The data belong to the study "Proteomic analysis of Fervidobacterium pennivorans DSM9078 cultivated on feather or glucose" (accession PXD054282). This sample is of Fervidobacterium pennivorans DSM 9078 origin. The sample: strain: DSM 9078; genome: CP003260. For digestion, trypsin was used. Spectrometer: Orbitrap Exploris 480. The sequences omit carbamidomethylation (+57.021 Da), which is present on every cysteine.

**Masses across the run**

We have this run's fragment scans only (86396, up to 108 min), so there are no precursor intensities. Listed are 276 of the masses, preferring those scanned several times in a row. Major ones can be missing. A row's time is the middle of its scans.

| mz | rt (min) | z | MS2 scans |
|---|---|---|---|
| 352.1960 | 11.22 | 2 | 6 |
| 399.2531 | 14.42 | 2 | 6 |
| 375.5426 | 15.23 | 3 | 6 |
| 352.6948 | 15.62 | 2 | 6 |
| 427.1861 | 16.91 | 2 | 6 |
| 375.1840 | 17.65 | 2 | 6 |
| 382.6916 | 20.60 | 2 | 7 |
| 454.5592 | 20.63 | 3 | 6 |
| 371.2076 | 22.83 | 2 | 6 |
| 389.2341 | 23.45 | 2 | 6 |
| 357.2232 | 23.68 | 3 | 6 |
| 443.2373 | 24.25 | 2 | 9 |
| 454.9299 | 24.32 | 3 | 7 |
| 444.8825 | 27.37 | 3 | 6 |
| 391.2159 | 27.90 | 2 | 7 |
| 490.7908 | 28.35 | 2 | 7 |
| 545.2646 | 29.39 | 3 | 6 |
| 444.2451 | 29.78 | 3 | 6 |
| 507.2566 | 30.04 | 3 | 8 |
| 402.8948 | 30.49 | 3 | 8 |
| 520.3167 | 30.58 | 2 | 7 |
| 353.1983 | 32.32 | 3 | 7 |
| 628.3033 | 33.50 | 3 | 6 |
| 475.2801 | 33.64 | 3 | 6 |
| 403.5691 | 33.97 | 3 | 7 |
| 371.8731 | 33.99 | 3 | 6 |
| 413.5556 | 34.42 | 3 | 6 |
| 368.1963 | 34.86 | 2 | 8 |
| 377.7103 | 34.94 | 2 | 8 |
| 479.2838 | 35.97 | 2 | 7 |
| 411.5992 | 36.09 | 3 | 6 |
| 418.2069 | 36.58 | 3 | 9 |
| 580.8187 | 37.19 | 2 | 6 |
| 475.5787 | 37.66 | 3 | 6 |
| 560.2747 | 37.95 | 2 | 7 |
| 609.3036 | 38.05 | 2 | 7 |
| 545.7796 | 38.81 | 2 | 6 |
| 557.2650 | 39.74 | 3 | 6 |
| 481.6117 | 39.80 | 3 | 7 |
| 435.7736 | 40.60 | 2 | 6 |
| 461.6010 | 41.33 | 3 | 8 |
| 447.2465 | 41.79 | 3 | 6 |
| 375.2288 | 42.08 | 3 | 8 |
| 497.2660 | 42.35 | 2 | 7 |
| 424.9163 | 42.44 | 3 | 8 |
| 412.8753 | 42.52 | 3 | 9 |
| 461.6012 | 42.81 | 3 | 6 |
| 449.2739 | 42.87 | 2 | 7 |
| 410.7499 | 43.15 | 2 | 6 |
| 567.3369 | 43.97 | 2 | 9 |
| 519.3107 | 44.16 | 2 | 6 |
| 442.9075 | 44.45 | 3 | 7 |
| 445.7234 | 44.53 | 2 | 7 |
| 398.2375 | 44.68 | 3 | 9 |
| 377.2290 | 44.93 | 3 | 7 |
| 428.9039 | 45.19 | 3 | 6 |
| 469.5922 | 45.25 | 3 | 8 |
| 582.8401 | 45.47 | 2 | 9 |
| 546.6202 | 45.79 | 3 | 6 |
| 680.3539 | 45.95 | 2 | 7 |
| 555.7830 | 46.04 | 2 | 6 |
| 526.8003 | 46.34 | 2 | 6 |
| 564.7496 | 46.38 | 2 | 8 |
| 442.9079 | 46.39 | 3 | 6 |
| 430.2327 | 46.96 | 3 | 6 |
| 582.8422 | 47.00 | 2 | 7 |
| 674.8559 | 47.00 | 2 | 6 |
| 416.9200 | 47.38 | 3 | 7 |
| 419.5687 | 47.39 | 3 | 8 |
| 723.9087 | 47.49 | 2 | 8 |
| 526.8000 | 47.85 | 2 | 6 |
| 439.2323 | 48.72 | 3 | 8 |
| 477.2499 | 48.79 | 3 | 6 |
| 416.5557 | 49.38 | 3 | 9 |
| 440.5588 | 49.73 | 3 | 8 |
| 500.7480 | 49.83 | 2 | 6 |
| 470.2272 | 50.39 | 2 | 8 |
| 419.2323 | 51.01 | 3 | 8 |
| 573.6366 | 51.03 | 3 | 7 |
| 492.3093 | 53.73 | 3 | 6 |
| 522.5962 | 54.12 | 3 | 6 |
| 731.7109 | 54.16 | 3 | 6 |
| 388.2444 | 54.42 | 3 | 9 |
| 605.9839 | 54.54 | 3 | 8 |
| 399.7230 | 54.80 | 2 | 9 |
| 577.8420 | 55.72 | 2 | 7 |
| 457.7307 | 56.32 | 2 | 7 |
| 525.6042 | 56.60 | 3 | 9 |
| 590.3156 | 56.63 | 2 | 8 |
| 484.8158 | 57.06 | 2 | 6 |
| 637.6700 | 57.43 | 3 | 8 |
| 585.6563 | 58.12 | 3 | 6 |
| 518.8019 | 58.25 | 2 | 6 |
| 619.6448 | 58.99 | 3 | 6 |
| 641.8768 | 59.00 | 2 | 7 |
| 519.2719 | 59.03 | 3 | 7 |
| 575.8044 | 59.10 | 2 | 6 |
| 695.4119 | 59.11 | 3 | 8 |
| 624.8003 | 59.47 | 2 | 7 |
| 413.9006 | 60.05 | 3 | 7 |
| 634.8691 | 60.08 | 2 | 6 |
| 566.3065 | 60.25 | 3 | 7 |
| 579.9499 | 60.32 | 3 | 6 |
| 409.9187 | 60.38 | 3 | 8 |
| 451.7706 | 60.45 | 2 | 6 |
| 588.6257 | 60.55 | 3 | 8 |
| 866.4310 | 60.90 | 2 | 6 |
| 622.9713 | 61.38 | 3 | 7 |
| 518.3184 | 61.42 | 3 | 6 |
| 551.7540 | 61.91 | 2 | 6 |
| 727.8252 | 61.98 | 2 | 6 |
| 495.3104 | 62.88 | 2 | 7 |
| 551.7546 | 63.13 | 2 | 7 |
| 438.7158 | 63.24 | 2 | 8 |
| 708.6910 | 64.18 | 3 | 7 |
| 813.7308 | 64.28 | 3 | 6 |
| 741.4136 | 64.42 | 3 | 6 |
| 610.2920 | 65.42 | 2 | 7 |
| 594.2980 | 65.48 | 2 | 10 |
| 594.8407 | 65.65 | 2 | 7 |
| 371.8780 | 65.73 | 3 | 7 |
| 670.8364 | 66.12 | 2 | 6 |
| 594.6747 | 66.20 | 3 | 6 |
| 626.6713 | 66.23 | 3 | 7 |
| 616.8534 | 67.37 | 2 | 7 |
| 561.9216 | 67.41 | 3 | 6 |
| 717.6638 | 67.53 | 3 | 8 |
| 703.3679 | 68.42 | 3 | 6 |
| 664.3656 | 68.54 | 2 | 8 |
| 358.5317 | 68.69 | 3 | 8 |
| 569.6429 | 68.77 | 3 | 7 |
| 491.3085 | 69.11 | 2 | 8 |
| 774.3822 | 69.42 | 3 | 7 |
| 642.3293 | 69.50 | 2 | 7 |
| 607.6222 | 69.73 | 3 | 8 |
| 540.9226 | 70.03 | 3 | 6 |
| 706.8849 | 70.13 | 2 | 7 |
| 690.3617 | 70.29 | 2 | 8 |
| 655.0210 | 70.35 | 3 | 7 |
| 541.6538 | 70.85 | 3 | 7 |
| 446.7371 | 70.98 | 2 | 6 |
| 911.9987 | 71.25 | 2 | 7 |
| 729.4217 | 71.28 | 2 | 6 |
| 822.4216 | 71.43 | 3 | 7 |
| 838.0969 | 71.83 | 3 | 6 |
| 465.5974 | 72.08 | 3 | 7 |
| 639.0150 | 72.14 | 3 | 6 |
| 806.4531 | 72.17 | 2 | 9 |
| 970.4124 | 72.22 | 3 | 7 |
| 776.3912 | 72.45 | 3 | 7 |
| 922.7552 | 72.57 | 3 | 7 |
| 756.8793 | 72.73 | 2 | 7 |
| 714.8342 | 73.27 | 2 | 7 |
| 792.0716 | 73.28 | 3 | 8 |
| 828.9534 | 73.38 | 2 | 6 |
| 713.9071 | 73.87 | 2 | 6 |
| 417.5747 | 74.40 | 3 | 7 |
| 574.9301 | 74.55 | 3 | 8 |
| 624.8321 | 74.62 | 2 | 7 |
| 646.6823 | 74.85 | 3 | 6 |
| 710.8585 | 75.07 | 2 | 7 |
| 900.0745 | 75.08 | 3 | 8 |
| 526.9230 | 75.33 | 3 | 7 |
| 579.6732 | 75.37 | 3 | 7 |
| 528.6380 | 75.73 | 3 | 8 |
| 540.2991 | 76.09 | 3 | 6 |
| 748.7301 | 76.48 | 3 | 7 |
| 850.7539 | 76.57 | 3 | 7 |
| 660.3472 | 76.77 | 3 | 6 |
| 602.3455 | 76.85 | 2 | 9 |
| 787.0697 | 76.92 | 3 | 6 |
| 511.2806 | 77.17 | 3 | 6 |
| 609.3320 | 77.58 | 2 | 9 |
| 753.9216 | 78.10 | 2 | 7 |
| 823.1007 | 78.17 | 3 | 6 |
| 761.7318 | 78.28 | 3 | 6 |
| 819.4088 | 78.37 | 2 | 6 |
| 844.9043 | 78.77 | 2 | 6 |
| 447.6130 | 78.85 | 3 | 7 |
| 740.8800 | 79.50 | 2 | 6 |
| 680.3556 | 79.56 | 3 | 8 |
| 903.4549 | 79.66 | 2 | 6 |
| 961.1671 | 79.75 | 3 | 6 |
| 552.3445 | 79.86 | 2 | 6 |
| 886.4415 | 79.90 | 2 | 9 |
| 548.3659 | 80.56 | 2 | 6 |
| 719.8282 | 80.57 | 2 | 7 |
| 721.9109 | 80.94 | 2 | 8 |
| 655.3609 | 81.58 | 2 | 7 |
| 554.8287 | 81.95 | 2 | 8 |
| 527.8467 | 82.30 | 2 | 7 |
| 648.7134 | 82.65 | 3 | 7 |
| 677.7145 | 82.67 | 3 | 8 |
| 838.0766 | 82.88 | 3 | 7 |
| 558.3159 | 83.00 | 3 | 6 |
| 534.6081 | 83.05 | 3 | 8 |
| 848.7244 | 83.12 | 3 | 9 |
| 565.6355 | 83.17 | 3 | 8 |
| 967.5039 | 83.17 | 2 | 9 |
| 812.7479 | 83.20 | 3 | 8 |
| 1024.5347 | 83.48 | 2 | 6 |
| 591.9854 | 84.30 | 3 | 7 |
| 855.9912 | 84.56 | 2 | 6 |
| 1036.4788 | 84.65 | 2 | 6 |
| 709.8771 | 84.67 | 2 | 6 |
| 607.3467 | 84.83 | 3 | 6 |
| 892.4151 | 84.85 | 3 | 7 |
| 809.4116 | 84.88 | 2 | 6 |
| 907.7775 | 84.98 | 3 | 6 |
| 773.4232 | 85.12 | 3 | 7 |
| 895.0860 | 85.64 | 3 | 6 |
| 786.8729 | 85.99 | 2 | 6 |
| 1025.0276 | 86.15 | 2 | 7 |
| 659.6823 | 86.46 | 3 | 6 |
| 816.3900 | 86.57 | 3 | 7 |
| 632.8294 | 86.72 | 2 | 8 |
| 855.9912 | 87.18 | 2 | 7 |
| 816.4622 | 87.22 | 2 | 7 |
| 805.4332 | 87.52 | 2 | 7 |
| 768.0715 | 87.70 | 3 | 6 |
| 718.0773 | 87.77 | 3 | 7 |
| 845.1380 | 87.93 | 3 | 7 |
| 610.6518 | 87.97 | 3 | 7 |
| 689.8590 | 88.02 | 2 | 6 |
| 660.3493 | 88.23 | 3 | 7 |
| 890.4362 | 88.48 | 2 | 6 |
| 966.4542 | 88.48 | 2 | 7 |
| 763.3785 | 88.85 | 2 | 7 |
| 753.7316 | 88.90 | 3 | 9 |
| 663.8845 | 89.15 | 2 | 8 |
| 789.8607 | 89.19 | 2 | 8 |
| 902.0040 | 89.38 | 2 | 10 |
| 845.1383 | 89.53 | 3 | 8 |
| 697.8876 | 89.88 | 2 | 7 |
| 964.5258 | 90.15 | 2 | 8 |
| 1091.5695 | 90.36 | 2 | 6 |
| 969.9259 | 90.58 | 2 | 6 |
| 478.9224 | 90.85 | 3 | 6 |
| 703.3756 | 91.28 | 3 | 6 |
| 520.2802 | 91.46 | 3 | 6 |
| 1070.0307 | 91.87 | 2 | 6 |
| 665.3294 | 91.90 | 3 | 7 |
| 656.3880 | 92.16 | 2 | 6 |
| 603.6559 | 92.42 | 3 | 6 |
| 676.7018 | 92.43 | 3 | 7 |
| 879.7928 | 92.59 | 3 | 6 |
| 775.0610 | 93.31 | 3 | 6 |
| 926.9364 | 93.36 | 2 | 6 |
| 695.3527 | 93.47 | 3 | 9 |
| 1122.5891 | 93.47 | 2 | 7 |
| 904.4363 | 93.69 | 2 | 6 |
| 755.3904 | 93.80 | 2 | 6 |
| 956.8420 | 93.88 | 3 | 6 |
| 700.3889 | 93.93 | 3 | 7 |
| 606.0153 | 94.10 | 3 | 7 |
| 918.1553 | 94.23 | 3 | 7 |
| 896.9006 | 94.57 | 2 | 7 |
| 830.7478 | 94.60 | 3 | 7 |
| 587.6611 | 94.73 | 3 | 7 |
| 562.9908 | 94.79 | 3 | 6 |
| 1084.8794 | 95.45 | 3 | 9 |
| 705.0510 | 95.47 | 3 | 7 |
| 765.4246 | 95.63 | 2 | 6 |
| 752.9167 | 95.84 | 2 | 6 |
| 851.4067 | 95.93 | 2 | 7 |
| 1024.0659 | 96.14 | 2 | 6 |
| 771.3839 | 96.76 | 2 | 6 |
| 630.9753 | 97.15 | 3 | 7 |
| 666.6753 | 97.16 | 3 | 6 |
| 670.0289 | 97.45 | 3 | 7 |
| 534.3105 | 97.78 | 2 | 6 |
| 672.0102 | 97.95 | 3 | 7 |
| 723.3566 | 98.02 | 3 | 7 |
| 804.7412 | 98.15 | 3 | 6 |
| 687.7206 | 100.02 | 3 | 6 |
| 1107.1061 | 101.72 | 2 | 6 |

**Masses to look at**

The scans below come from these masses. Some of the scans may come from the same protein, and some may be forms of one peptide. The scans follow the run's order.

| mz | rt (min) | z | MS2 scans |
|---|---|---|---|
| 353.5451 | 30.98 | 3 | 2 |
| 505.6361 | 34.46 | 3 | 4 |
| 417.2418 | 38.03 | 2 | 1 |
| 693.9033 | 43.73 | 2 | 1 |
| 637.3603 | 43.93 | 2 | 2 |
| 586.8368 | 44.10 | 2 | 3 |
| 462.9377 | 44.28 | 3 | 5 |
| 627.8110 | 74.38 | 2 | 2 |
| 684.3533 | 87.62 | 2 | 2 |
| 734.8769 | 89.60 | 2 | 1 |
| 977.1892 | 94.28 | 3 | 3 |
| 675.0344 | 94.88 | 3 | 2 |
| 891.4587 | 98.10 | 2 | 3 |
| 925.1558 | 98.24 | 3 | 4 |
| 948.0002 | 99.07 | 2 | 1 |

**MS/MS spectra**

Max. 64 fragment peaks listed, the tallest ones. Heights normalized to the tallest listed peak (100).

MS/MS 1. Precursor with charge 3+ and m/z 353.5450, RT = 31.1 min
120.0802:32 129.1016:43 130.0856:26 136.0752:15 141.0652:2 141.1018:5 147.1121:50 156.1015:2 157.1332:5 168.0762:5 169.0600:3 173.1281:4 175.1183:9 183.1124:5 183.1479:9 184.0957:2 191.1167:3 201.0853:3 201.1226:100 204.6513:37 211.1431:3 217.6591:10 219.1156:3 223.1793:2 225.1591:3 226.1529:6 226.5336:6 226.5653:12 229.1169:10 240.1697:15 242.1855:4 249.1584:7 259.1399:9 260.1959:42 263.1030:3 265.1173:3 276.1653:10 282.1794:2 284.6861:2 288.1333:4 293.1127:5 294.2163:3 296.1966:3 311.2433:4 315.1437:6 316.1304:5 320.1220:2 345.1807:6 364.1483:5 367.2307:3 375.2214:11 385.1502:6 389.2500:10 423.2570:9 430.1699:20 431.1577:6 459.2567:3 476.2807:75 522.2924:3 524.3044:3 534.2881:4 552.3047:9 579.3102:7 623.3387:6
Candidates:
* PKPIAEYIK | confident, 99%
Protein: 2-oxoacid:ferredoxin oxidoreductase, beta subunit (Ferpe_1200, H9UCP5)
Matched peaks: 129.1016: y1-H2O+; 130.0856: y1-NH3+; 136.0752: imm(Y); 147.1121: y1+; 226.1529: b2+; 242.1855: y2-H2O+; 260.1959: y2+; 282.1794: internal PIA; 364.1483: internal AEY; 423.2570: y3+; 534.2881: y4-H2O+; 552.3047: y4+; 623.3387: y5+

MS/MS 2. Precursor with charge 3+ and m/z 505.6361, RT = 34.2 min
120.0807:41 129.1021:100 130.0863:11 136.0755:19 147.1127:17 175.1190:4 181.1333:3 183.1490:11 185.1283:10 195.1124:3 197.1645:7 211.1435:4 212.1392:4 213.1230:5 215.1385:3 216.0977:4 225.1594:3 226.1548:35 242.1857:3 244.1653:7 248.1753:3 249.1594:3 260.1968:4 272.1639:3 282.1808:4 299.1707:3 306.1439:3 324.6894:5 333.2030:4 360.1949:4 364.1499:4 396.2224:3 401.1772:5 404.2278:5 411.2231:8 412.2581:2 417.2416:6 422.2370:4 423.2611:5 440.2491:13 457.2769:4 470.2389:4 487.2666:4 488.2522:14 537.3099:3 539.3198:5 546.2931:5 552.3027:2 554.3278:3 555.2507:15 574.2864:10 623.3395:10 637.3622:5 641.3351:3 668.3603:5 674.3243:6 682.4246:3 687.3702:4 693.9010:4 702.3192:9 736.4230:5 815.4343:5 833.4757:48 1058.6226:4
Compared with scan 1, the neutral mass is about 456.27 Da heavier. The peaks in common include that scan's y1+, y2+, y3+, y4+ and y5+. Shifted by that mass: that scan's b2+ to 682.4246 (b6+ here).
Candidates:
* KITNPKPIAEYIK | confident, 99%
Protein: 2-oxoacid:ferredoxin oxidoreductase, beta subunit (Ferpe_1200, H9UCP5)
Matched peaks: 129.1021: y1-H2O+; 130.0863: y1-NH3+; 136.0755: imm(Y); 147.1127: y1+; 225.1594: b2-NH3+; 242.1857: b2+; 260.1968: y2+; 282.1808: internal PIA; 333.2030: b6-NH3++; 364.1499: internal AEY; 411.2231: internal PIAE; 417.2416: y7++; 423.2611: y3+; 440.2491: b4-NH3+; 457.2769: b4+; 552.3027: y4+; 554.3278: b5+; 574.2864: internal PIAEY; 623.3395: y5+; 637.3622: y11++; 682.4246: b6+; 687.3702: internal PIAEYI; 693.9010: y12++; 736.4230: y6+; 833.4757: y7+; 1058.6226: y9+
Apparently also in the isolation window: RDEPGFFETYKK, 3+, precursor 506.25. Ions: 401.1772: b3+; 539.3198: y4+; 555.2507: b5+; 668.3603: y5+; 702.3192: b6+; 815.4343: y6+

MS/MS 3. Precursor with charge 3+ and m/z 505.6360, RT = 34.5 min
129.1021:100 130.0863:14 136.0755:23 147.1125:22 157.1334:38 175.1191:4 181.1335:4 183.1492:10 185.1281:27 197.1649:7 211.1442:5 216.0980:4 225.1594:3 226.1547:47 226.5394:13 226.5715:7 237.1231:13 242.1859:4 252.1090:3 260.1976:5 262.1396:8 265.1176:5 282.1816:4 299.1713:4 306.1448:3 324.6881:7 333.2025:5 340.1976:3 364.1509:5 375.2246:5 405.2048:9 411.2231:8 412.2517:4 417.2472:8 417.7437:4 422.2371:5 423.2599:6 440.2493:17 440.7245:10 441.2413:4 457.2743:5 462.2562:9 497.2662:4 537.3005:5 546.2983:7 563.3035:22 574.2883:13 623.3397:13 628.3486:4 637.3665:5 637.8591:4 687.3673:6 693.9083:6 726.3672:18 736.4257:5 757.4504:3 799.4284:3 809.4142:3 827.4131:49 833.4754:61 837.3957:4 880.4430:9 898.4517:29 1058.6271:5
Same precursor as scan 2 and at about the same time. Recurring here: scan 2's y3+, y5+, y6+, y7+, y7++, y9+, y11++ and y12++.
Candidates:
* KITNPKPIAEYIK | confident, 99%
Protein: 2-oxoacid:ferredoxin oxidoreductase, beta subunit (Ferpe_1200, H9UCP5)
Matched peaks: 129.1021: y1-H2O+; 130.0863: y1-NH3+; 136.0755: imm(Y); 147.1125: y1+; 225.1594: b2-NH3+; 242.1859: b2+; 260.1976: y2+; 282.1816: internal PIA; 333.2025: b6-NH3++; 340.1976: internal NPK; 364.1509: internal AEY; 411.2231: internal PIAE; 417.2472: y7++; 423.2599: y3+; 440.2493: b4-NH3+; 457.2743: b4+; 537.3005: b5-NH3+; 574.2883: internal PIAEY; 623.3397: y5+; 628.3486: b11++; 637.3665: y11++; 687.3673: internal PIAEYI; 693.9083: y12++; 736.4257: y6+; 833.4754: y7+; 1058.6271: y9+
Apparently also in the isolation window: LATYTSLDK, 2+, precursor 506.27. Ions: 185.1281: b2+; 262.1396: y2+; 375.2246: y3+; 462.2562: y4+; 563.3035: y5+; 726.3672: y6+; 827.4131: y7+; 898.4517: y8+

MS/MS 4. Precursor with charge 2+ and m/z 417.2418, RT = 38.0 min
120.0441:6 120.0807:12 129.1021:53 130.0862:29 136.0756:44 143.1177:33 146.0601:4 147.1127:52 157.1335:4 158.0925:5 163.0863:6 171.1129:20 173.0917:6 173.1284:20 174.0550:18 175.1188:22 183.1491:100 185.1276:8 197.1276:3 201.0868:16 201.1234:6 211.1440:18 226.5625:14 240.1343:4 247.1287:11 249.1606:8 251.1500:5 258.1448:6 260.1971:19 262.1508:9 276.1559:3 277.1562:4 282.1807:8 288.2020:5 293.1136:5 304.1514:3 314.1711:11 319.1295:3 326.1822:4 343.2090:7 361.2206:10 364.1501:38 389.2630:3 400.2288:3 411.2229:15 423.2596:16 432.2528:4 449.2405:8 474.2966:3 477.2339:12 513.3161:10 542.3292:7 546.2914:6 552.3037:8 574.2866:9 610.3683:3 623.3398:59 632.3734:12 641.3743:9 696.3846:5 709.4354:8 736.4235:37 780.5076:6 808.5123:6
Against scan 1, the neutral mass is about 225.14 Da lighter. Recurring here: scan 1's y1+, y2+, y3+, y4+ and y5+.
Candidates:
* PIAEYIK | confident, 99%
Protein: 2-oxoacid:ferredoxin oxidoreductase, beta subunit (Ferpe_1200, H9UCP5)
Matched peaks: 129.1021: y1-H2O+; 130.0862: y1-NH3+; 136.0756: imm(Y); 147.1127: y1+; 157.1335: internal IA-CO; 173.0917: internal AE-CO; 183.1491: a2+; 185.1276: internal IA; 201.0868: internal AE; 211.1440: b2+; 249.1606: internal YI-CO; 260.1971: y2+; 277.1562: internal YI; 282.1807: b3+; 293.1136: internal EY; 314.1711: internal IAE; 364.1501: internal AEY; 411.2229: b4+; 423.2596: y3+; 477.2339: internal IAEY; 546.2914: a5+; 552.3037: y4+; 574.2866: b5+; 623.3398: y5+; 736.4235: y6+

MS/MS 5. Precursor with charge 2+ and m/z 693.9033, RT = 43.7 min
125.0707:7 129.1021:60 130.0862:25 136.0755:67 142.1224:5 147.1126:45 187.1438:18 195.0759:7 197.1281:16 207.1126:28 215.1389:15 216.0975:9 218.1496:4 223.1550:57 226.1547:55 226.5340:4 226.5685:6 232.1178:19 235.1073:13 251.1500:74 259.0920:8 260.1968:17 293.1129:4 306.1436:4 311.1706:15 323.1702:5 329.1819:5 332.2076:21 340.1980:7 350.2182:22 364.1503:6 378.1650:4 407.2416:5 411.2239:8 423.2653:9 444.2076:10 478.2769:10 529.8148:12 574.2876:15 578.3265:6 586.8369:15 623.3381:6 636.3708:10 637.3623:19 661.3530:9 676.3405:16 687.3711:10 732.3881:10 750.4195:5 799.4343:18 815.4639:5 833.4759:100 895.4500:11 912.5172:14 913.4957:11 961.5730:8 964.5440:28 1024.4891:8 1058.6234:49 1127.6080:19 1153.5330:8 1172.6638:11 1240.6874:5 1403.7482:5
Compared with scan 3, the neutral mass is about 128.09 Da lighter. Recurring here: that scan's y1+, y2+, y5+, y7+, y9+ and y11++. Shifted by that mass: scan 3's b4+ to 329.1819 (b3+ here).
Candidates:
* ITNPKPIAEYIK | confident, 99%
Protein: 2-oxoacid:ferredoxin oxidoreductase, beta subunit (Ferpe_1200, H9UCP5)
Matched peaks: 129.1021: y1-H2O+; 130.0862: y1-NH3+; 136.0755: imm(Y); 147.1126: y1+; 187.1438: a2+; 197.1281: b2-H2O+; 215.1389: b2+; 216.0975: internal TN; 226.1547: internal PK; 260.1968: y2+; 293.1129: internal EY; 311.1706: b3-H2O+; 329.1819: b3+; 340.1980: internal NPK; 411.2239: internal PIAE; 529.8148: y9++; 574.2876: internal PIAEY; 578.3265: y10-NH3++; 586.8369: y10++; 623.3381: y5+; 636.3708: internal PKPIAE; 637.3623: y11++; 687.3711: internal PIAEYI; 815.4639: y7-H2O+; 833.4759: y7+; 961.5730: y8+; 964.5440: b9+; 1058.6234: y9+; 1127.6080: b10+; 1172.6638: y10+; 1240.6874: b11+
Apparently also in the isolation window: AYEEYASQLDAK, 2+, precursor 694.32. Ions: 218.1496: y2+; 235.1073: b2+; 364.1503: b3+; 661.3530: y6+; 732.3881: y7+; 895.4500: y8+; 1024.4891: y9+; 1153.5330: y10+

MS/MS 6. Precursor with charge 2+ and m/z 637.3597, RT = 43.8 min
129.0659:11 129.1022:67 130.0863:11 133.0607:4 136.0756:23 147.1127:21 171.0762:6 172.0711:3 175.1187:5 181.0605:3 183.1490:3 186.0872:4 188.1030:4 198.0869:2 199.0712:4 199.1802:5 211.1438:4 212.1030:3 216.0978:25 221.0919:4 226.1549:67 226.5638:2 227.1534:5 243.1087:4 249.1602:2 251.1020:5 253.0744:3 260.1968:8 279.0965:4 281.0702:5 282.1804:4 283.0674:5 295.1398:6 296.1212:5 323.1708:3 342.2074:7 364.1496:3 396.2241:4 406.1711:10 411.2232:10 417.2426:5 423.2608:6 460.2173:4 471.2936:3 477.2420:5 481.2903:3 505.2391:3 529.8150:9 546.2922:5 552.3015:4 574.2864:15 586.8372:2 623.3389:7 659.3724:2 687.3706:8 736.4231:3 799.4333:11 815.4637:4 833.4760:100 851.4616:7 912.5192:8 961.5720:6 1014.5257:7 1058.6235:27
Compared with scan 5, this peptide measures about 113.09 Da lighter. The peaks in common include scan 5's y1+, y2+, y5+, y7+, y8+, y9+, y9++ and y10++. Shifted by that mass: that scan's b3+ to 216.0978 (b2+ here), b9+ to 851.4616 (b8+ here), b10+ to 1014.5257 (b9+ here).
Candidates:
* TNPKPIAEYIK | confident, 99%
Protein: 2-oxoacid:ferredoxin oxidoreductase, beta subunit (Ferpe_1200, H9UCP5)
Matched peaks: 129.1022: y1-H2O+; 130.0863: y1-NH3+; 136.0756: imm(Y); 147.1127: y1+; 183.1490: internal PI-CO; 188.1030: a2+; 198.0869: b2-H2O+; 199.0712: b2-NH3+; 211.1438: internal PI; 212.1030: internal NP; 216.0978: b2+; 226.1549: internal PK; 260.1968: y2+; 282.1804: internal PIA; 295.1398: b3-H2O+; 296.1212: b3-NH3+; 364.1496: internal AEY; 411.2232: internal PIAE; 417.2426: y7++; 423.2608: y3+; 481.2903: y8++; 529.8150: y9++; 552.3015: y4+; 574.2864: internal PIAEY; 586.8372: y10++; 623.3389: y5+; 687.3706: internal PIAEYI; 736.4231: y6+; 815.4637: y7-H2O+; 833.4760: y7+; 851.4616: b8+; 961.5720: y8+; 1014.5257: b9+; 1058.6235: y9+

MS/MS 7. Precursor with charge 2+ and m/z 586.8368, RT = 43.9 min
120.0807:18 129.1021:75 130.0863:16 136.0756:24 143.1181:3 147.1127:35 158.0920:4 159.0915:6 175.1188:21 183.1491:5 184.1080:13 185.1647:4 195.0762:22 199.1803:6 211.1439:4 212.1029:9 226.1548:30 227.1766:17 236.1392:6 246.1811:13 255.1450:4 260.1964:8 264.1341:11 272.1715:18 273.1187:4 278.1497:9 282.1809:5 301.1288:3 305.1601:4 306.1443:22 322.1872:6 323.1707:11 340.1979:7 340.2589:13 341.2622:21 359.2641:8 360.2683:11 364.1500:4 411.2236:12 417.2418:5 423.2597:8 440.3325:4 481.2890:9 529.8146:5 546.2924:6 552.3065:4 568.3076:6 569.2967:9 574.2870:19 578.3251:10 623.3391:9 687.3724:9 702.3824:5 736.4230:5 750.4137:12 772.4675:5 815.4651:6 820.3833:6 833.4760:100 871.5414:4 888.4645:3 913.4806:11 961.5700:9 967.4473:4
Compared with scan 6, the neutral mass is about 101.05 Da lighter. Shared peaks include scan 6's y4+, y5+, y6+, y7+, y7++, y8+, y8++ and y9++. Shifted by that mass: scan 6's b8+ to 750.4137 (b7+ here), b9+ to 913.4806 (b8+ here).
Candidates:
* NPKPIAEYIK | confident, 99%
Protein: 2-oxoacid:ferredoxin oxidoreductase, beta subunit (Ferpe_1200, H9UCP5)
Matched peaks: 129.1021: y1-H2O+; 130.0863: y1-NH3+; 136.0756: imm(Y); 147.1127: y1+; 183.1491: internal PI-CO; 184.1080: a2+; 195.0762: b2-NH3+; 211.1439: internal PI; 212.1029: b2+; 226.1548: internal PK; 260.1964: y2+; 282.1809: internal PIA; 322.1872: b3-H2O+; 323.1707: b3-NH3+; 340.1979: b3+; 364.1500: internal AEY; 411.2236: internal PIAE; 417.2418: y7++; 423.2597: y3+; 481.2890: y8++; 529.8146: y9++; 552.3065: y4+; 574.2870: internal PIAEY; 578.3251: p-NH3++; 623.3391: y5+; 687.3724: internal PIAEYI; 736.4230: y6+; 750.4137: b7+; 815.4651: y7-H2O+; 833.4760: y7+; 913.4806: b8+; 961.5700: y8+

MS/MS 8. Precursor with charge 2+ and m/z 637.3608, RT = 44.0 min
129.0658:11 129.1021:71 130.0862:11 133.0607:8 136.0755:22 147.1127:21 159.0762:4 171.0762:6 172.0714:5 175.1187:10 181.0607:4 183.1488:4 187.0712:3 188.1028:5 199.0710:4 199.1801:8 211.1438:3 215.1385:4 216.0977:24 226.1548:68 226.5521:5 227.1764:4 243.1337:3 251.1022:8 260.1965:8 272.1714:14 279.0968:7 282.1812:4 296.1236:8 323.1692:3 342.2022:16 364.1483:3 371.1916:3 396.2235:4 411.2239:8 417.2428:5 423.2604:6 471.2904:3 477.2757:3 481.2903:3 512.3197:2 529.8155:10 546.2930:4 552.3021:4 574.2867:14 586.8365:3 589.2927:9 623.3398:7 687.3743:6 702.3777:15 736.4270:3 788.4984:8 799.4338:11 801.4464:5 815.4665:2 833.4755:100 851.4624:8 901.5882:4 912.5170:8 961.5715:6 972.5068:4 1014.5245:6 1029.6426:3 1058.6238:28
Same precursor as scan 6 and at about the same time. The peaks in common include scan 6's y6+, y7+, y7++, y8+, y8++, y9+, y9++ and y10++.
Candidates:
* TNPKPIAEYIK | confident, 99%
Protein: 2-oxoacid:ferredoxin oxidoreductase, beta subunit (Ferpe_1200, H9UCP5)
Matched peaks: 129.1021: y1-H2O+; 130.0862: y1-NH3+; 136.0755: imm(Y); 147.1127: y1+; 183.1488: internal PI-CO; 188.1028: a2+; 199.0710: b2-NH3+; 211.1438: internal PI; 216.0977: b2+; 226.1548: internal PK; 260.1965: y2+; 282.1812: internal PIA; 296.1236: b3-NH3+; 364.1483: internal AEY; 411.2239: internal PIAE; 417.2428: y7++; 423.2604: y3+; 481.2903: y8++; 529.8155: y9++; 552.3021: y4+; 574.2867: internal PIAEY; 586.8365: y10++; 623.3398: y5+; 687.3743: internal PIAEYI; 736.4270: y6+; 815.4665: y7-H2O+; 833.4755: y7+; 851.4624: b8+; 961.5715: y8+; 1014.5245: b9+; 1058.6238: y9+

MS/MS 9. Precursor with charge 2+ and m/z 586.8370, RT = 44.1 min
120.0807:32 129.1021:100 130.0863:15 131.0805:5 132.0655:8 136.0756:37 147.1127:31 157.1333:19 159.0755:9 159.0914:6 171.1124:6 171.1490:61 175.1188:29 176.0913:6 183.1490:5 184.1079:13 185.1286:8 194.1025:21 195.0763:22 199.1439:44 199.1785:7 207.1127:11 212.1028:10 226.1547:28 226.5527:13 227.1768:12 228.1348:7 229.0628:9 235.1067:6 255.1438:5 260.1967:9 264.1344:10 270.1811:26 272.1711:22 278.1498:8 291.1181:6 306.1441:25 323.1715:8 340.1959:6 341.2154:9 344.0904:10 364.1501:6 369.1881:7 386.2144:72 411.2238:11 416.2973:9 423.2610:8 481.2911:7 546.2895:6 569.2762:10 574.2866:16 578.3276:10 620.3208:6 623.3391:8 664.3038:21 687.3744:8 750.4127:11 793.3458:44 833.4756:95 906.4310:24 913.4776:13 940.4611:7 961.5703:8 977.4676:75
Same precursor as scan 7 and at about the same time. The peaks in common include that scan's b8+, y1+, y2+, y3+, y5+, y7+, y8+ and y8++.
Candidates:
* NPKPIAEYIK | confident, 99%
Protein: 2-oxoacid:ferredoxin oxidoreductase, beta subunit (Ferpe_1200, H9UCP5)
Matched peaks: 129.1021: y1-H2O+; 130.0863: y1-NH3+; 136.0756: imm(Y); 147.1127: y1+; 184.1079: a2+; 195.0763: b2-NH3+; 212.1028: b2+; 260.1967: y2+; 323.1715: b3-NH3+; 340.1959: b3+; 364.1501: internal AEY; 411.2238: internal PIAE; 423.2610: y3+; 481.2911: y8++; 574.2866: internal PIAEY; 578.3276: p-NH3++; 623.3391: y5+; 687.3744: internal PIAEYI; 750.4127: b7+; 833.4756: y7+; 913.4776: b8+; 961.5703: y8+

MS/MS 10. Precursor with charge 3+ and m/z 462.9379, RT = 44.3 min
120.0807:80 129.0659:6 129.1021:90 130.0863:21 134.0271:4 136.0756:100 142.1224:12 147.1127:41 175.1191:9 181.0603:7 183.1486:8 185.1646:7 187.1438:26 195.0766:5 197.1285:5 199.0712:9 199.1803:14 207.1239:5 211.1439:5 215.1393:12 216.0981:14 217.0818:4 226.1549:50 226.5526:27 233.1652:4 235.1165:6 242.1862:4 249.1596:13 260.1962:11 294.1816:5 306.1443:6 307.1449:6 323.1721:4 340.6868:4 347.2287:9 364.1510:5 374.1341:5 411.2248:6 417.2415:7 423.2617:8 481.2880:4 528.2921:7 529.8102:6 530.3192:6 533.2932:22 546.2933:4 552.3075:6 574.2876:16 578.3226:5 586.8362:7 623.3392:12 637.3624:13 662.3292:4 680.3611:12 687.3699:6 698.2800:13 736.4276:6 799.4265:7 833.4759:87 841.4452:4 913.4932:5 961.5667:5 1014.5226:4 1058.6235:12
Same neutral mass as scan 5, in a different charge state. The peaks in common include scan 5's y2+, y5+, y7+, y8+, y9+, y9++, y10++ and y11++.
Candidates:
* ITNPKPIAEYIK | confident, 99%
Protein: 2-oxoacid:ferredoxin oxidoreductase, beta subunit (Ferpe_1200, H9UCP5)
Matched peaks: 129.1021: y1-H2O+; 130.0863: y1-NH3+; 136.0756: imm(Y); 147.1127: y1+; 183.1486: internal PI-CO; 187.1438: a2+; 197.1285: b2-H2O+; 211.1439: internal PI; 215.1393: b2+; 216.0981: internal TN; 226.1549: internal PK; 242.1862: y2-H2O+; 260.1962: y2+; 364.1510: internal AEY; 411.2248: internal PIAE; 417.2415: y7++; 423.2617: y3+; 481.2880: y8++; 529.8102: y9++; 552.3075: y4+; 574.2876: internal PIAEY; 578.3226: y10-NH3++; 586.8362: y10++; 623.3392: y5+; 637.3624: y11++; 687.3699: internal PIAEYI; 736.4276: y6+; 833.4759: y7+; 961.5667: y8+; 1058.6235: y9+

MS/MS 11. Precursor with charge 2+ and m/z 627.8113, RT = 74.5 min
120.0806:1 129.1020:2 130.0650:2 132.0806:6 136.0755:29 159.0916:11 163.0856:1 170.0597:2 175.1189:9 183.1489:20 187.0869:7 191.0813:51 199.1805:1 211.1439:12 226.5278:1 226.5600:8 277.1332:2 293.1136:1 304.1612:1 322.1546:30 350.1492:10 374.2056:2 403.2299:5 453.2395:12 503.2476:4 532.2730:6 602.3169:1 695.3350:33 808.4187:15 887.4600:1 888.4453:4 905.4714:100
Candidates:
* YWPLYEVER | confident, 99%
Protein: 2-oxoacid:ferredoxin oxidoreductase, beta subunit (Ferpe_1200, H9UCP5)
Matched peaks: 136.0755: imm(Y); 159.0916: imm(W); 175.1189: y1+; 183.1489: internal PL-CO; 211.1439: internal PL; 293.1136: internal YE; 304.1612: y2+; 322.1546: a2+; 350.1492: b2+; 374.2056: internal PLY; 403.2299: y3+; 453.2395: y7++; 503.2476: internal PLYE; 532.2730: y4+; 602.3169: internal PLYEV; 695.3350: y5+; 808.4187: y6+; 887.4600: y7-H2O+; 888.4453: y7-NH3+; 905.4714: y7+

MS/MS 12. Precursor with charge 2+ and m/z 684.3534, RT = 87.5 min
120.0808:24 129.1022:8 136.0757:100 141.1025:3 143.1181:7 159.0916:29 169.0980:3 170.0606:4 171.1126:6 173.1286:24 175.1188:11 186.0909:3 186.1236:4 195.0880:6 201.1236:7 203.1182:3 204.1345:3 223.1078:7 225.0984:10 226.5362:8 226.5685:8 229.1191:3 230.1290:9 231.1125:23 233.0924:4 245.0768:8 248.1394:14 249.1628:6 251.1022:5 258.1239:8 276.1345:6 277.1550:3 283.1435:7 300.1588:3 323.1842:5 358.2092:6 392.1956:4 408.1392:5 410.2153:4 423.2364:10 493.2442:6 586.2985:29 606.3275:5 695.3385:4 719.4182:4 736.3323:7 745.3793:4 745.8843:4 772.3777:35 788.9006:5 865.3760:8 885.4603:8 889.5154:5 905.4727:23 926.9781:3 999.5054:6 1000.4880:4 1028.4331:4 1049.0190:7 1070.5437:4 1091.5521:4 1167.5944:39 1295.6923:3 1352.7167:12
Against scan 11, the neutral mass is about 113.08 Da heavier. Recurring here: that scan's y1+, y5+ and y7+.
Candidates:
* LYWPLYEVER | possible, 50%
Protein: 2-oxoacid:ferredoxin oxidoreductase, beta subunit (Ferpe_1200, H9UCP5), if the peptide is right
Matched peaks: 136.0757: imm(Y); 159.0916: imm(W); 175.1188: y1+; 249.1628: a2+; 277.1550: b2+; 695.3385: y5+; 905.4727: y7+; 1091.5521: y8+

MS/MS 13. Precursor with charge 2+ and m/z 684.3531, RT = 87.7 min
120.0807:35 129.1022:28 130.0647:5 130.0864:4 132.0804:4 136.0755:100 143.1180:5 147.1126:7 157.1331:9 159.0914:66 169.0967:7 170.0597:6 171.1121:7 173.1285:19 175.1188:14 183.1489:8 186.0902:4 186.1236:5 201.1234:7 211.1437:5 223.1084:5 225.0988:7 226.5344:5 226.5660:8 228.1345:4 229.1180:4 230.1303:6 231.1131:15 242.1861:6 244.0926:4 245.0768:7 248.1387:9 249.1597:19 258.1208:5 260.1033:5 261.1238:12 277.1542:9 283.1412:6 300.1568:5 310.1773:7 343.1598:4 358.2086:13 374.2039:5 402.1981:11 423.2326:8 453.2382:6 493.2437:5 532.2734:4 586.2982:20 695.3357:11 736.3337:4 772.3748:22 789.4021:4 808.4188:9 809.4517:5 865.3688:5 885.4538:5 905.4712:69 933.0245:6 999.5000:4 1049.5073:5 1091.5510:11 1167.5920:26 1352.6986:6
Relative to scan 11, this peptide measures about 113.08 Da heavier. Shared peaks include scan 11's y1+, y4+, y5+, y6+, y7+ and y7++.
Candidates:
* LYWPLYEVER | confident, 99%
Protein: 2-oxoacid:ferredoxin oxidoreductase, beta subunit (Ferpe_1200, H9UCP5)
Matched peaks: 136.0755: imm(Y); 159.0914: imm(W); 175.1188: y1+; 183.1489: internal PL-CO; 201.1234: internal EV-CO; 211.1437: internal PL; 229.1180: internal EV; 249.1597: a2+; 277.1542: b2+; 374.2039: internal PLY; 453.2382: y7++; 532.2734: y4+; 695.3357: y5+; 808.4188: y6+; 905.4712: y7+; 1091.5510: y8+

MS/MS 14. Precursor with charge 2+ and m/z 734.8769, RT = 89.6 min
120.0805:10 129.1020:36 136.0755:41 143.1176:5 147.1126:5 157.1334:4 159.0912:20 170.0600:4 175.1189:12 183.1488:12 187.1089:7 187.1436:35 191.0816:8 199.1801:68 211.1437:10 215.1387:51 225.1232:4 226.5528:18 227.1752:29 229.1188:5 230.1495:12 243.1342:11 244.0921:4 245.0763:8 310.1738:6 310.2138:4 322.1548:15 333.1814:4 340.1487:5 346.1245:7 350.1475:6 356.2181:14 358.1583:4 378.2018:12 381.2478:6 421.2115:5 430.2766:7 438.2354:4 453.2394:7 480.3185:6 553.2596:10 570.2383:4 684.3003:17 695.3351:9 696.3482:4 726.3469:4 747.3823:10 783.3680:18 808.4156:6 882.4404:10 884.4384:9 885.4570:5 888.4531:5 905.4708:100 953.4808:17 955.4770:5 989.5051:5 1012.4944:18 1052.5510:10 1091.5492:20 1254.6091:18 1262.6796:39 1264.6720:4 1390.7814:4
Compared with scan 13, the neutral mass is about 101.05 Da heavier. The peaks in common include scan 13's y1+, y5+, y6+, y7+, y7++ and y8+. Shifted by that mass: scan 13's b2+ to 378.2018 (b3+ here).
Candidates:
* TLYWPLYEVER | confident, 99%
Protein: 2-oxoacid:ferredoxin oxidoreductase, beta subunit (Ferpe_1200, H9UCP5)
Matched peaks: 136.0755: imm(Y); 159.0912: imm(W); 175.1189: y1+; 187.1436: a2+; 215.1387: b2+; 340.1487: internal EVE-H2O; 358.1583: internal EVE; 378.2018: b3+; 453.2394: y7++; 695.3351: y5+; 808.4156: y6+; 888.4531: y7-NH3+; 905.4708: y7+; 1091.5492: y8+; 1254.6091: y9+

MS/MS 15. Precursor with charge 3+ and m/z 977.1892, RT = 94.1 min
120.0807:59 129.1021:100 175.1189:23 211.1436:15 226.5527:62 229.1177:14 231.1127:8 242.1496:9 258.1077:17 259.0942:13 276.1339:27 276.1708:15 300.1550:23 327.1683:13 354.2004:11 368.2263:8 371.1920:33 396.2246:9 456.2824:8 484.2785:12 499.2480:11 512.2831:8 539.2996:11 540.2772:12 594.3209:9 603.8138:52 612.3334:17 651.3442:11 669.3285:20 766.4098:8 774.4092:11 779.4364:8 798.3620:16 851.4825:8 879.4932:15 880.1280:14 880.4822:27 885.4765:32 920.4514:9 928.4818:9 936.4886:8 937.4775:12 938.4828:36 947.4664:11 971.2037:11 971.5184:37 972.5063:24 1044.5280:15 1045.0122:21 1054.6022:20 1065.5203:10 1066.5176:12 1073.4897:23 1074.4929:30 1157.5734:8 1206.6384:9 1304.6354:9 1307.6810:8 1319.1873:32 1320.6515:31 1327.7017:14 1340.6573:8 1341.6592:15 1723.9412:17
Candidates:
* FKPLLSRPDAQEIIDELQEYVNRR | probable, 90%
Protein: 2-oxoacid:ferredoxin oxidoreductase, beta subunit (Ferpe_1200, H9UCP5)
Matched peaks: 120.0807: imm(F); 175.1189: y1+; 276.1708: b2+; 354.2004: y5++; 371.1920: internal QEI; 484.2785: internal QEII; 539.2996: y8++; 603.8138: y9++; 774.4092: y12++; 938.4828: y15++; 947.4664: y7-NH3+; 971.5184: p-NH3+++; 1044.5280: y17++; 1054.6022: b9+; 1157.5734: y19-NH3++; 1206.6384: y9+; 1304.6354: y10-NH3+; 1319.1873: y22-NH3++; 1327.7017: y22++; 1723.9412: b15+

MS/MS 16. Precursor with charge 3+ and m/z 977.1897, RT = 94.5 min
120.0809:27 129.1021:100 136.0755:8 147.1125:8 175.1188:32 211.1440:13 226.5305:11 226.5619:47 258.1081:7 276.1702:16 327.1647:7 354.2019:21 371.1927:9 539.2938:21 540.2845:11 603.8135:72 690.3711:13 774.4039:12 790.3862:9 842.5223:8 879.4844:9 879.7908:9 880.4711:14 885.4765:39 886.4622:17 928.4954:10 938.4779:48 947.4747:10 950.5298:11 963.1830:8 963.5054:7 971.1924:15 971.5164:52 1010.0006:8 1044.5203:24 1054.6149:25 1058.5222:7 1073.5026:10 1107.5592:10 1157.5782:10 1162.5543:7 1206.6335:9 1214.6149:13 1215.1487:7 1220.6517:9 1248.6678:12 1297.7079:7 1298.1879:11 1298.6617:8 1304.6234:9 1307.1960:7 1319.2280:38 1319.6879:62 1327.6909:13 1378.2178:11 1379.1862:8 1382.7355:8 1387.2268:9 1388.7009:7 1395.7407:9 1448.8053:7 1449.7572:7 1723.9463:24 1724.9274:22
The same precursor as scan 15 and at about the same time. Shared peaks include that scan's y5++, y8++, y9+, y9++, y12++, y15++, y17++ and y22++.
Candidates:
* FKPLLSRPDAQEIIDELQEYVNRR | probable, 90%
Protein: 2-oxoacid:ferredoxin oxidoreductase, beta subunit (Ferpe_1200, H9UCP5)
Matched peaks: 120.0809: imm(F); 136.0755: imm(Y); 175.1188: y1+; 211.1440: internal PL; 258.1081: internal QE; 276.1702: b2+; 354.2019: y5++; 371.1927: internal QEI; 539.2938: y8++; 603.8135: y9++; 690.3711: y5-NH3+; 774.4039: y12++; 842.5223: b7+; 938.4779: y15++; 947.4747: y7-NH3+; 971.1924: p-H2O+++; 971.5164: p-NH3+++; 1044.5203: y17++; 1054.6149: b9+; 1157.5782: y19-NH3++; 1206.6335: y9+; 1304.6234: y10-NH3+; 1327.6909: y22++; 1378.2178: b23++; 1382.7355: b12+; 1723.9463: b15+

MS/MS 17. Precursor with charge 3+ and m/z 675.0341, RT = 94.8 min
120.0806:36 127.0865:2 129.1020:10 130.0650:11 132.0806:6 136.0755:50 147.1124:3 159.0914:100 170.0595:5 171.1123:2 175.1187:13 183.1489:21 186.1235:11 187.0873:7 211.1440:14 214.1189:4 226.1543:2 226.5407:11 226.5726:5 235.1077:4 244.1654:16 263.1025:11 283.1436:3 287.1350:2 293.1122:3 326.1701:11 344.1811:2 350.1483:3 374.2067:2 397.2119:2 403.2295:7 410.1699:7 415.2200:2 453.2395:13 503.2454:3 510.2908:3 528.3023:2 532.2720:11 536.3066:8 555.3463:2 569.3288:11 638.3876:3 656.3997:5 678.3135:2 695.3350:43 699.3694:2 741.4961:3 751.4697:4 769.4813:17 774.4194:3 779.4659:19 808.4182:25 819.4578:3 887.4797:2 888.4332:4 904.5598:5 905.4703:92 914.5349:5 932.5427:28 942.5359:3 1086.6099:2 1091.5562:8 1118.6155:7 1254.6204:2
Relative to scan 14, the neutral mass is about 554.34 Da heavier. Recurring here: scan 14's y1+, y5+, y6+, y7+, y7++, y8+ and y9+. Shifted by that mass: scan 14's b2+ to 769.4813 (b7+ here), b3+ to 932.5427 (b8+ here).
Candidates:
* KLAIETLYWPLYEVER | confident, 99%
Protein: 2-oxoacid:ferredoxin oxidoreductase, beta subunit (Ferpe_1200, H9UCP5)
Matched peaks: 136.0755: imm(Y); 159.0914: imm(W); 175.1187: y1+; 183.1489: internal PL-CO; 211.1440: internal PL; 287.1350: y2-NH3+; 293.1122: internal YE; 326.1701: internal IET-H2O; 344.1811: internal IET; 350.1483: internal YW; 374.2067: internal PLY; 403.2295: y3+; 415.2200: internal AIET; 453.2395: y7++; 503.2454: internal PLYE; 532.2720: y4+; 555.3463: b5+; 638.3876: b6-H2O+; 656.3997: b6+; 678.3135: y5-NH3+; 695.3350: y5+; 751.4697: b7-H2O+; 769.4813: b7+; 808.4182: y6+; 905.4703: y7+; 914.5349: b8-H2O+; 932.5427: b8+; 1091.5562: y8+; 1118.6155: b9+; 1254.6204: y9+

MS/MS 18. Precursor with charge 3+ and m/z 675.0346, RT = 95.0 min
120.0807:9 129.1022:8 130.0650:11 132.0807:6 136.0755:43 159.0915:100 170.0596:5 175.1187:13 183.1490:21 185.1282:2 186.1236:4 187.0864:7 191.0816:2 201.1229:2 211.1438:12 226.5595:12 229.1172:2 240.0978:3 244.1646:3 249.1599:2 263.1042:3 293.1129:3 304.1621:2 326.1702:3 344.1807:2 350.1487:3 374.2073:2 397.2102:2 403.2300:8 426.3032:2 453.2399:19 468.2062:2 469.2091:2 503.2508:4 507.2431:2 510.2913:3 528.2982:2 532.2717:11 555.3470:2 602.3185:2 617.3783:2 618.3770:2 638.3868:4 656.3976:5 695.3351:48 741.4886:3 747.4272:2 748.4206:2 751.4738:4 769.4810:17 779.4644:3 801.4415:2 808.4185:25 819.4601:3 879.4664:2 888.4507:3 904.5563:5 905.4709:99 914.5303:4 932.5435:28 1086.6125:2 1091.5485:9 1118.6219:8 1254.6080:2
Same precursor as scan 17 and at about the same time. Recurring here: that scan's y3+, y4+, y5+, y6+, y7+, y7++, y8+ and y9+.
Candidates:
* KLAIETLYWPLYEVER | confident, 99%
Protein: 2-oxoacid:ferredoxin oxidoreductase, beta subunit (Ferpe_1200, H9UCP5)
Matched peaks: 136.0755: imm(Y); 159.0915: imm(W); 175.1187: y1+; 183.1490: internal PL-CO; 185.1282: internal LA; 201.1229: internal EV-CO; 211.1438: internal PL; 229.1172: internal EV; 293.1129: internal YE; 304.1621: y2+; 326.1702: internal IET-H2O; 344.1807: internal IET; 350.1487: internal YW; 374.2073: internal PLY; 403.2300: y3+; 426.3032: b4+; 453.2399: y7++; 503.2508: internal PLYE; 507.2431: internal ETLY; 532.2717: y4+; 555.3470: b5+; 602.3185: internal PLYEV; 638.3868: b6-H2O+; 656.3976: b6+; 695.3351: y5+; 741.4886: a7+; 751.4738: b7-H2O+; 769.4810: b7+; 808.4185: y6+; 888.4507: y7-NH3+; 905.4709: y7+; 914.5303: b8-H2O+; 932.5435: b8+; 1091.5485: y8+; 1118.6219: b9+; 1254.6080: y9+

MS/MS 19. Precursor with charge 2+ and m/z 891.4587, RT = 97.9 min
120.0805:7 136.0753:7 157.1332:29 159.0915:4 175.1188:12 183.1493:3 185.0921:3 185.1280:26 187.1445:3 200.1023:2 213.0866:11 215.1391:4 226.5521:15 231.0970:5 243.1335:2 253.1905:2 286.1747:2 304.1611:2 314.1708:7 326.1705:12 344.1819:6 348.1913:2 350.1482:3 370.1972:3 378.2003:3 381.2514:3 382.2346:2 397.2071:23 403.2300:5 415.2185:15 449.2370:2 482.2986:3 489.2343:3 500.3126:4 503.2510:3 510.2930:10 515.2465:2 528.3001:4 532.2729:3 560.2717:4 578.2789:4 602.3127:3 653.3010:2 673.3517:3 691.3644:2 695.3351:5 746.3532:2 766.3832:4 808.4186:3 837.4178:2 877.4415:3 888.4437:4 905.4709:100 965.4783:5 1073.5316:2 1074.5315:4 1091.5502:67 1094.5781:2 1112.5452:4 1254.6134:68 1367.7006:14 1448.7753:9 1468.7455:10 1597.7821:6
Compared with scan 17, the neutral mass is about 241.18 Da lighter. Shared peaks include scan 17's y1+, y3+, y4+, y5+, y6+, y7+, y8+ and y9+. Shifted by that mass: that scan's b5+ to 314.1708 (b3+ here), b6+ to 415.2185 (b4+ here), b7+ to 528.3001 (b5+ here), b8+ to 691.3644 (b6+ here), b9+ to 877.4415 (b7+ here).
Candidates:
* AIETLYWPLYEVER | confident, 99%
Protein: 2-oxoacid:ferredoxin oxidoreductase, beta subunit (Ferpe_1200, H9UCP5)
Matched peaks: 136.0753: imm(Y); 157.1332: a2+; 159.0915: imm(W); 175.1188: y1+; 185.1280: b2+; 187.1445: internal TL-CO; 213.0866: internal ET-H2O; 215.1391: internal TL; 231.0970: internal ET; 243.1335: internal IE; 286.1747: a3+; 304.1611: y2+; 314.1708: b3+; 326.1705: internal IET-H2O; 344.1819: internal IET; 350.1482: internal YW; 378.2003: internal TLY; 397.2071: b4-H2O+; 403.2300: y3+; 415.2185: b4+; 503.2510: internal PLYE; 510.2930: b5-H2O+; 515.2465: y4-NH3+; 528.3001: b5+; 532.2729: y4+; 673.3517: b6-H2O+; 691.3644: b6+; 695.3351: y5+; 808.4186: y6+; 877.4415: b7+; 888.4437: y7-NH3+; 905.4709: y7+; 1073.5316: y8-H2O+; 1074.5315: y8-NH3+; 1091.5502: y8+; 1254.6134: y9+; 1367.7006: y10+; 1468.7455: y11+; 1597.7821: y12+

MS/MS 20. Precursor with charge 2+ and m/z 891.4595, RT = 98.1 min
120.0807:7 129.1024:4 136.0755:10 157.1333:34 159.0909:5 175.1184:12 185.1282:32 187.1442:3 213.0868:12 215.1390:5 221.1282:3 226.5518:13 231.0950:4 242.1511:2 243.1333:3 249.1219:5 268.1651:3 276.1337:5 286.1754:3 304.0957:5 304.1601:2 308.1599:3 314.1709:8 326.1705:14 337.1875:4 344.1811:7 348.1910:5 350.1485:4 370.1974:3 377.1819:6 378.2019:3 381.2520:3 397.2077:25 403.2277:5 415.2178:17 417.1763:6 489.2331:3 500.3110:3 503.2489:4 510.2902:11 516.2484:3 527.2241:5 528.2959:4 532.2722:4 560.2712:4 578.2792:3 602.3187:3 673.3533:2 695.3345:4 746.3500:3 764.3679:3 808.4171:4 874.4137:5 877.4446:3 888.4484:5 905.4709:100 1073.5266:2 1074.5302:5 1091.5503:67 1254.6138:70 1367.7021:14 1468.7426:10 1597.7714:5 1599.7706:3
The same precursor as scan 19 and at about the same time. Recurring here: that scan's y4+, y5+, y6+, y7+, y8+, y9+, y10+ and y11+.
Candidates:
* AIETLYWPLYEVER | confident, 99%
Protein: 2-oxoacid:ferredoxin oxidoreductase, beta subunit (Ferpe_1200, H9UCP5)
Matched peaks: 136.0755: imm(Y); 157.1333: a2+; 159.0909: imm(W); 175.1184: y1+; 185.1282: b2+; 187.1442: internal TL-CO; 213.0868: internal ET-H2O; 215.1390: internal TL; 231.0950: internal ET; 243.1333: internal IE; 286.1754: a3+; 304.1601: y2+; 314.1709: b3+; 326.1705: internal IET-H2O; 344.1811: internal IET; 350.1485: internal YW; 378.2019: internal TLY; 397.2077: b4-H2O+; 403.2277: y3+; 415.2178: b4+; 503.2489: internal PLYE; 510.2902: b5-H2O+; 532.2722: y4+; 602.3187: internal PLYEV; 673.3533: b6-H2O+; 695.3345: y5+; 808.4171: y6+; 877.4446: b7+; 888.4484: y7-NH3+; 905.4709: y7+; 1074.5302: y8-NH3+; 1091.5503: y8+; 1254.6138: y9+; 1367.7021: y10+; 1468.7426: y11+

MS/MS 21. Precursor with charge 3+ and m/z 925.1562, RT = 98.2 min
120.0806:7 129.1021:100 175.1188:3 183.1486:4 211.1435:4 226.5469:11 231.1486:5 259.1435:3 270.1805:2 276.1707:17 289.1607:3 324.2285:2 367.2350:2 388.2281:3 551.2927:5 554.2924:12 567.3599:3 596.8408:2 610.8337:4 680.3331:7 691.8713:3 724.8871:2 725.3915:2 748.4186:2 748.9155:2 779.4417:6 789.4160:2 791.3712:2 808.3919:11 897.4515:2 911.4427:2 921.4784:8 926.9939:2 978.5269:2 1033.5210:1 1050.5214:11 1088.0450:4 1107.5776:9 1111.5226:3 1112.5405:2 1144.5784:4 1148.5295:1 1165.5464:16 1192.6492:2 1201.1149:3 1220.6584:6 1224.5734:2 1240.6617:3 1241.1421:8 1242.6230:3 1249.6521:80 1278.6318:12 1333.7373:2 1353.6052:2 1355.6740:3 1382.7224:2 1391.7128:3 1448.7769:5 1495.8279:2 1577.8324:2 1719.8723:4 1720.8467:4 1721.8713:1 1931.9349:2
Relative to scan 15, the neutral mass is about 156.10 Da lighter. Shared peaks include that scan's b2+ and y1+. Moved by the same mass, divided by the ion's charge: scan 15's y9+ to 1050.5214 (y8+ here), y22++ to 1249.6521 (y21++ here).
Candidates:
* FKPLLSRPDAQEIIDELQEYVNR | confident, 99%
Protein: 2-oxoacid:ferredoxin oxidoreductase, beta subunit (Ferpe_1200, H9UCP5)
Matched peaks: 120.0806: imm(F); 175.1188: y1+; 183.1486: internal PL-CO; 211.1435: internal PL; 259.1435: b2-NH3+; 276.1707: b2+; 289.1607: y2+; 324.2285: internal PLL; 388.2281: y3+; 551.2927: y4+; 567.3599: internal PLLSR; 680.3331: y5+; 691.8713: b12++; 748.4186: b13++; 748.9155: b13++ iso1; 791.3712: y6-NH3+; 808.3919: y6+; 921.4784: y7+; 926.9939: b16++; 1050.5214: y8+; 1088.0450: y18++; 1144.5784: y19++; 1148.5295: y9-NH3+; 1165.5464: y9+; 1201.1149: y20++; 1241.1421: y21-NH3++; 1249.6521: y21++; 1278.6318: y10+; 1391.7128: y11+; 1495.8279: b13+; 1719.8723: y14+; 1931.9349: y16+

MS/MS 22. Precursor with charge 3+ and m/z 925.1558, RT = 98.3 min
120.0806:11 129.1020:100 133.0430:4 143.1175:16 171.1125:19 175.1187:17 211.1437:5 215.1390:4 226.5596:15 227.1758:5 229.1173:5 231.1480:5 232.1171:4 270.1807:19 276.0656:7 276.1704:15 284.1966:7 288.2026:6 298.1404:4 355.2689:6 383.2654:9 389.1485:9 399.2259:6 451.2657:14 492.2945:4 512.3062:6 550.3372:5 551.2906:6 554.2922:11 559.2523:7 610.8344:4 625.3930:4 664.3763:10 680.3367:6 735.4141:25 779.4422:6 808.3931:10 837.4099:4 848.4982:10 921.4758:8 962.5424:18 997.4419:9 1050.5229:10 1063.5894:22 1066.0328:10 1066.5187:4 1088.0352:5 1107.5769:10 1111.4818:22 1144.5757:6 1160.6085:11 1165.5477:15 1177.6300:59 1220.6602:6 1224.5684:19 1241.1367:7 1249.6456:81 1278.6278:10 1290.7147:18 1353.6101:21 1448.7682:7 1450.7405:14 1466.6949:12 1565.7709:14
The same precursor as scan 21 and at about the same time. The peaks in common include scan 21's y6+, y7+, y8+, y9+, y10+, y18++, y19++ and y21++.
Candidates:
* FKPLLSRPDAQEIIDELQEYVNR | confident, 99%
Protein: 2-oxoacid:ferredoxin oxidoreductase, beta subunit (Ferpe_1200, H9UCP5)
Matched peaks: 120.0806: imm(F); 175.1187: y1+; 276.1704: b2+; 551.2906: y4+; 680.3367: y5+; 808.3931: y6+; 921.4758: y7+; 1050.5229: y8+; 1088.0352: y18++; 1144.5757: y19++; 1165.5477: y9+; 1241.1367: y21-NH3++; 1249.6456: y21++; 1278.6278: y10+
Apparently also in the isolation window: IGVLLELNCETDFVAR, 2+, precursor 924.98. Ions: 171.1125: b2+; 270.1807: b3+; 383.2654: b4+; 492.2945: y4+; 625.3930: b6+; 837.4099: y7+; 997.4419: y8+; 1111.4818: y9+; 1224.5684: y10+; 1353.6101: y11+; 1466.6949: y12+

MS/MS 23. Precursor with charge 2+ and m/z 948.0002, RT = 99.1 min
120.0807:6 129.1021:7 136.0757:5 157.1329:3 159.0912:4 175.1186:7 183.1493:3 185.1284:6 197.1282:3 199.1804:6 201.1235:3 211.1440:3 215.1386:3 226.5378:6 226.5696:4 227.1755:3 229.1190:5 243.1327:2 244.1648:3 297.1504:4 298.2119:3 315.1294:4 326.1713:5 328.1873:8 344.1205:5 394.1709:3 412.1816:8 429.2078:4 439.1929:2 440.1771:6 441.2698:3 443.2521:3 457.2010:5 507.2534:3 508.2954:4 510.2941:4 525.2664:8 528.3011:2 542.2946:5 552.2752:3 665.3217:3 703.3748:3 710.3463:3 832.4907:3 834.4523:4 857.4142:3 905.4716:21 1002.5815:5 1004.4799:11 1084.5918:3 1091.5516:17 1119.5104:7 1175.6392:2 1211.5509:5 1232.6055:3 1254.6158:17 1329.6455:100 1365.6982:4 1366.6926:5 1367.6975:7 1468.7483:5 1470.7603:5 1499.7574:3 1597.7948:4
Against scan 20, this peptide measures about 113.08 Da heavier. Recurring here: that scan's y1+, y7+, y8+, y9+, y10+ and y11+. Moved by the same mass: scan 20's b2+ to 298.2119 (b3+ here), b4+ to 528.3011 (b5+ here).
Candidates:
* LAIETLYWPLYEVER | confident, 99%
Protein: 2-oxoacid:ferredoxin oxidoreductase, beta subunit (Ferpe_1200, H9UCP5)
Matched peaks: 136.0757: imm(Y); 157.1329: a2+; 159.0912: imm(W); 175.1186: y1+; 185.1284: b2+; 298.2119: b3+; 510.2941: b5-H2O+; 528.3011: b5+; 905.4716: y7+; 1091.5516: y8+; 1254.6158: y9+; 1367.6975: y10+; 1468.7483: y11+; 1597.7948: y12+

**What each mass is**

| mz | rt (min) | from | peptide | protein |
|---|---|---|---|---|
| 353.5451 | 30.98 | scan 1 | PKPIAEYIK | 2-oxoacid:ferredoxin oxidoreductase, beta subunit (H9UCP5) |
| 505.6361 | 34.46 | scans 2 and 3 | KITNPKPIAEYIK | 2-oxoacid:ferredoxin oxidoreductase, beta subunit (H9UCP5) |
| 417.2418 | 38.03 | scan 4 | PIAEYIK | 2-oxoacid:ferredoxin oxidoreductase, beta subunit (H9UCP5) |
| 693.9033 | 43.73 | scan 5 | ITNPKPIAEYIK | 2-oxoacid:ferredoxin oxidoreductase, beta subunit (H9UCP5) |
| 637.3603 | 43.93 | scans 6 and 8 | TNPKPIAEYIK | 2-oxoacid:ferredoxin oxidoreductase, beta subunit (H9UCP5) |
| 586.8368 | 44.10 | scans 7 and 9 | NPKPIAEYIK | 2-oxoacid:ferredoxin oxidoreductase, beta subunit (H9UCP5) |
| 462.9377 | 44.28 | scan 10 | ITNPKPIAEYIK | 2-oxoacid:ferredoxin oxidoreductase, beta subunit (H9UCP5) |
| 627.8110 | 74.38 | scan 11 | YWPLYEVER | 2-oxoacid:ferredoxin oxidoreductase, beta subunit (H9UCP5) |
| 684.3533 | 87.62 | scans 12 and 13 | LYWPLYEVER | 2-oxoacid:ferredoxin oxidoreductase, beta subunit (H9UCP5) |
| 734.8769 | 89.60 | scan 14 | TLYWPLYEVER | 2-oxoacid:ferredoxin oxidoreductase, beta subunit (H9UCP5) |
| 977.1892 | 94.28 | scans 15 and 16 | FKPLLSRPDAQEIIDELQEYVNRR | 2-oxoacid:ferredoxin oxidoreductase, beta subunit (H9UCP5) |
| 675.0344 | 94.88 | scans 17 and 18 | KLAIETLYWPLYEVER | 2-oxoacid:ferredoxin oxidoreductase, beta subunit (H9UCP5) |
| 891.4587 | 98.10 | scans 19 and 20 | AIETLYWPLYEVER | 2-oxoacid:ferredoxin oxidoreductase, beta subunit (H9UCP5) |
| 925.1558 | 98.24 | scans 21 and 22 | FKPLLSRPDAQEIIDELQEYVNR | 2-oxoacid:ferredoxin oxidoreductase, beta subunit (H9UCP5) |
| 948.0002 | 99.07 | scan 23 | LAIETLYWPLYEVER | 2-oxoacid:ferredoxin oxidoreductase, beta subunit (H9UCP5) |

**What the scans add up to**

- Scans 1, 2, 3, 4, 5, 6, 7, 8, 9, 10, 11, 13, 14, 15, 16, 17, 18, 19, 20, 21, 22 and 23: 14 peptides of 2-oxoacid:ferredoxin oxidoreductase, beta subunit (Ferpe_1200, H9UCP5). These scans cover residues 244-259, 267-279 and 284-307 of its 324 residues. Scan 12 may belong here too.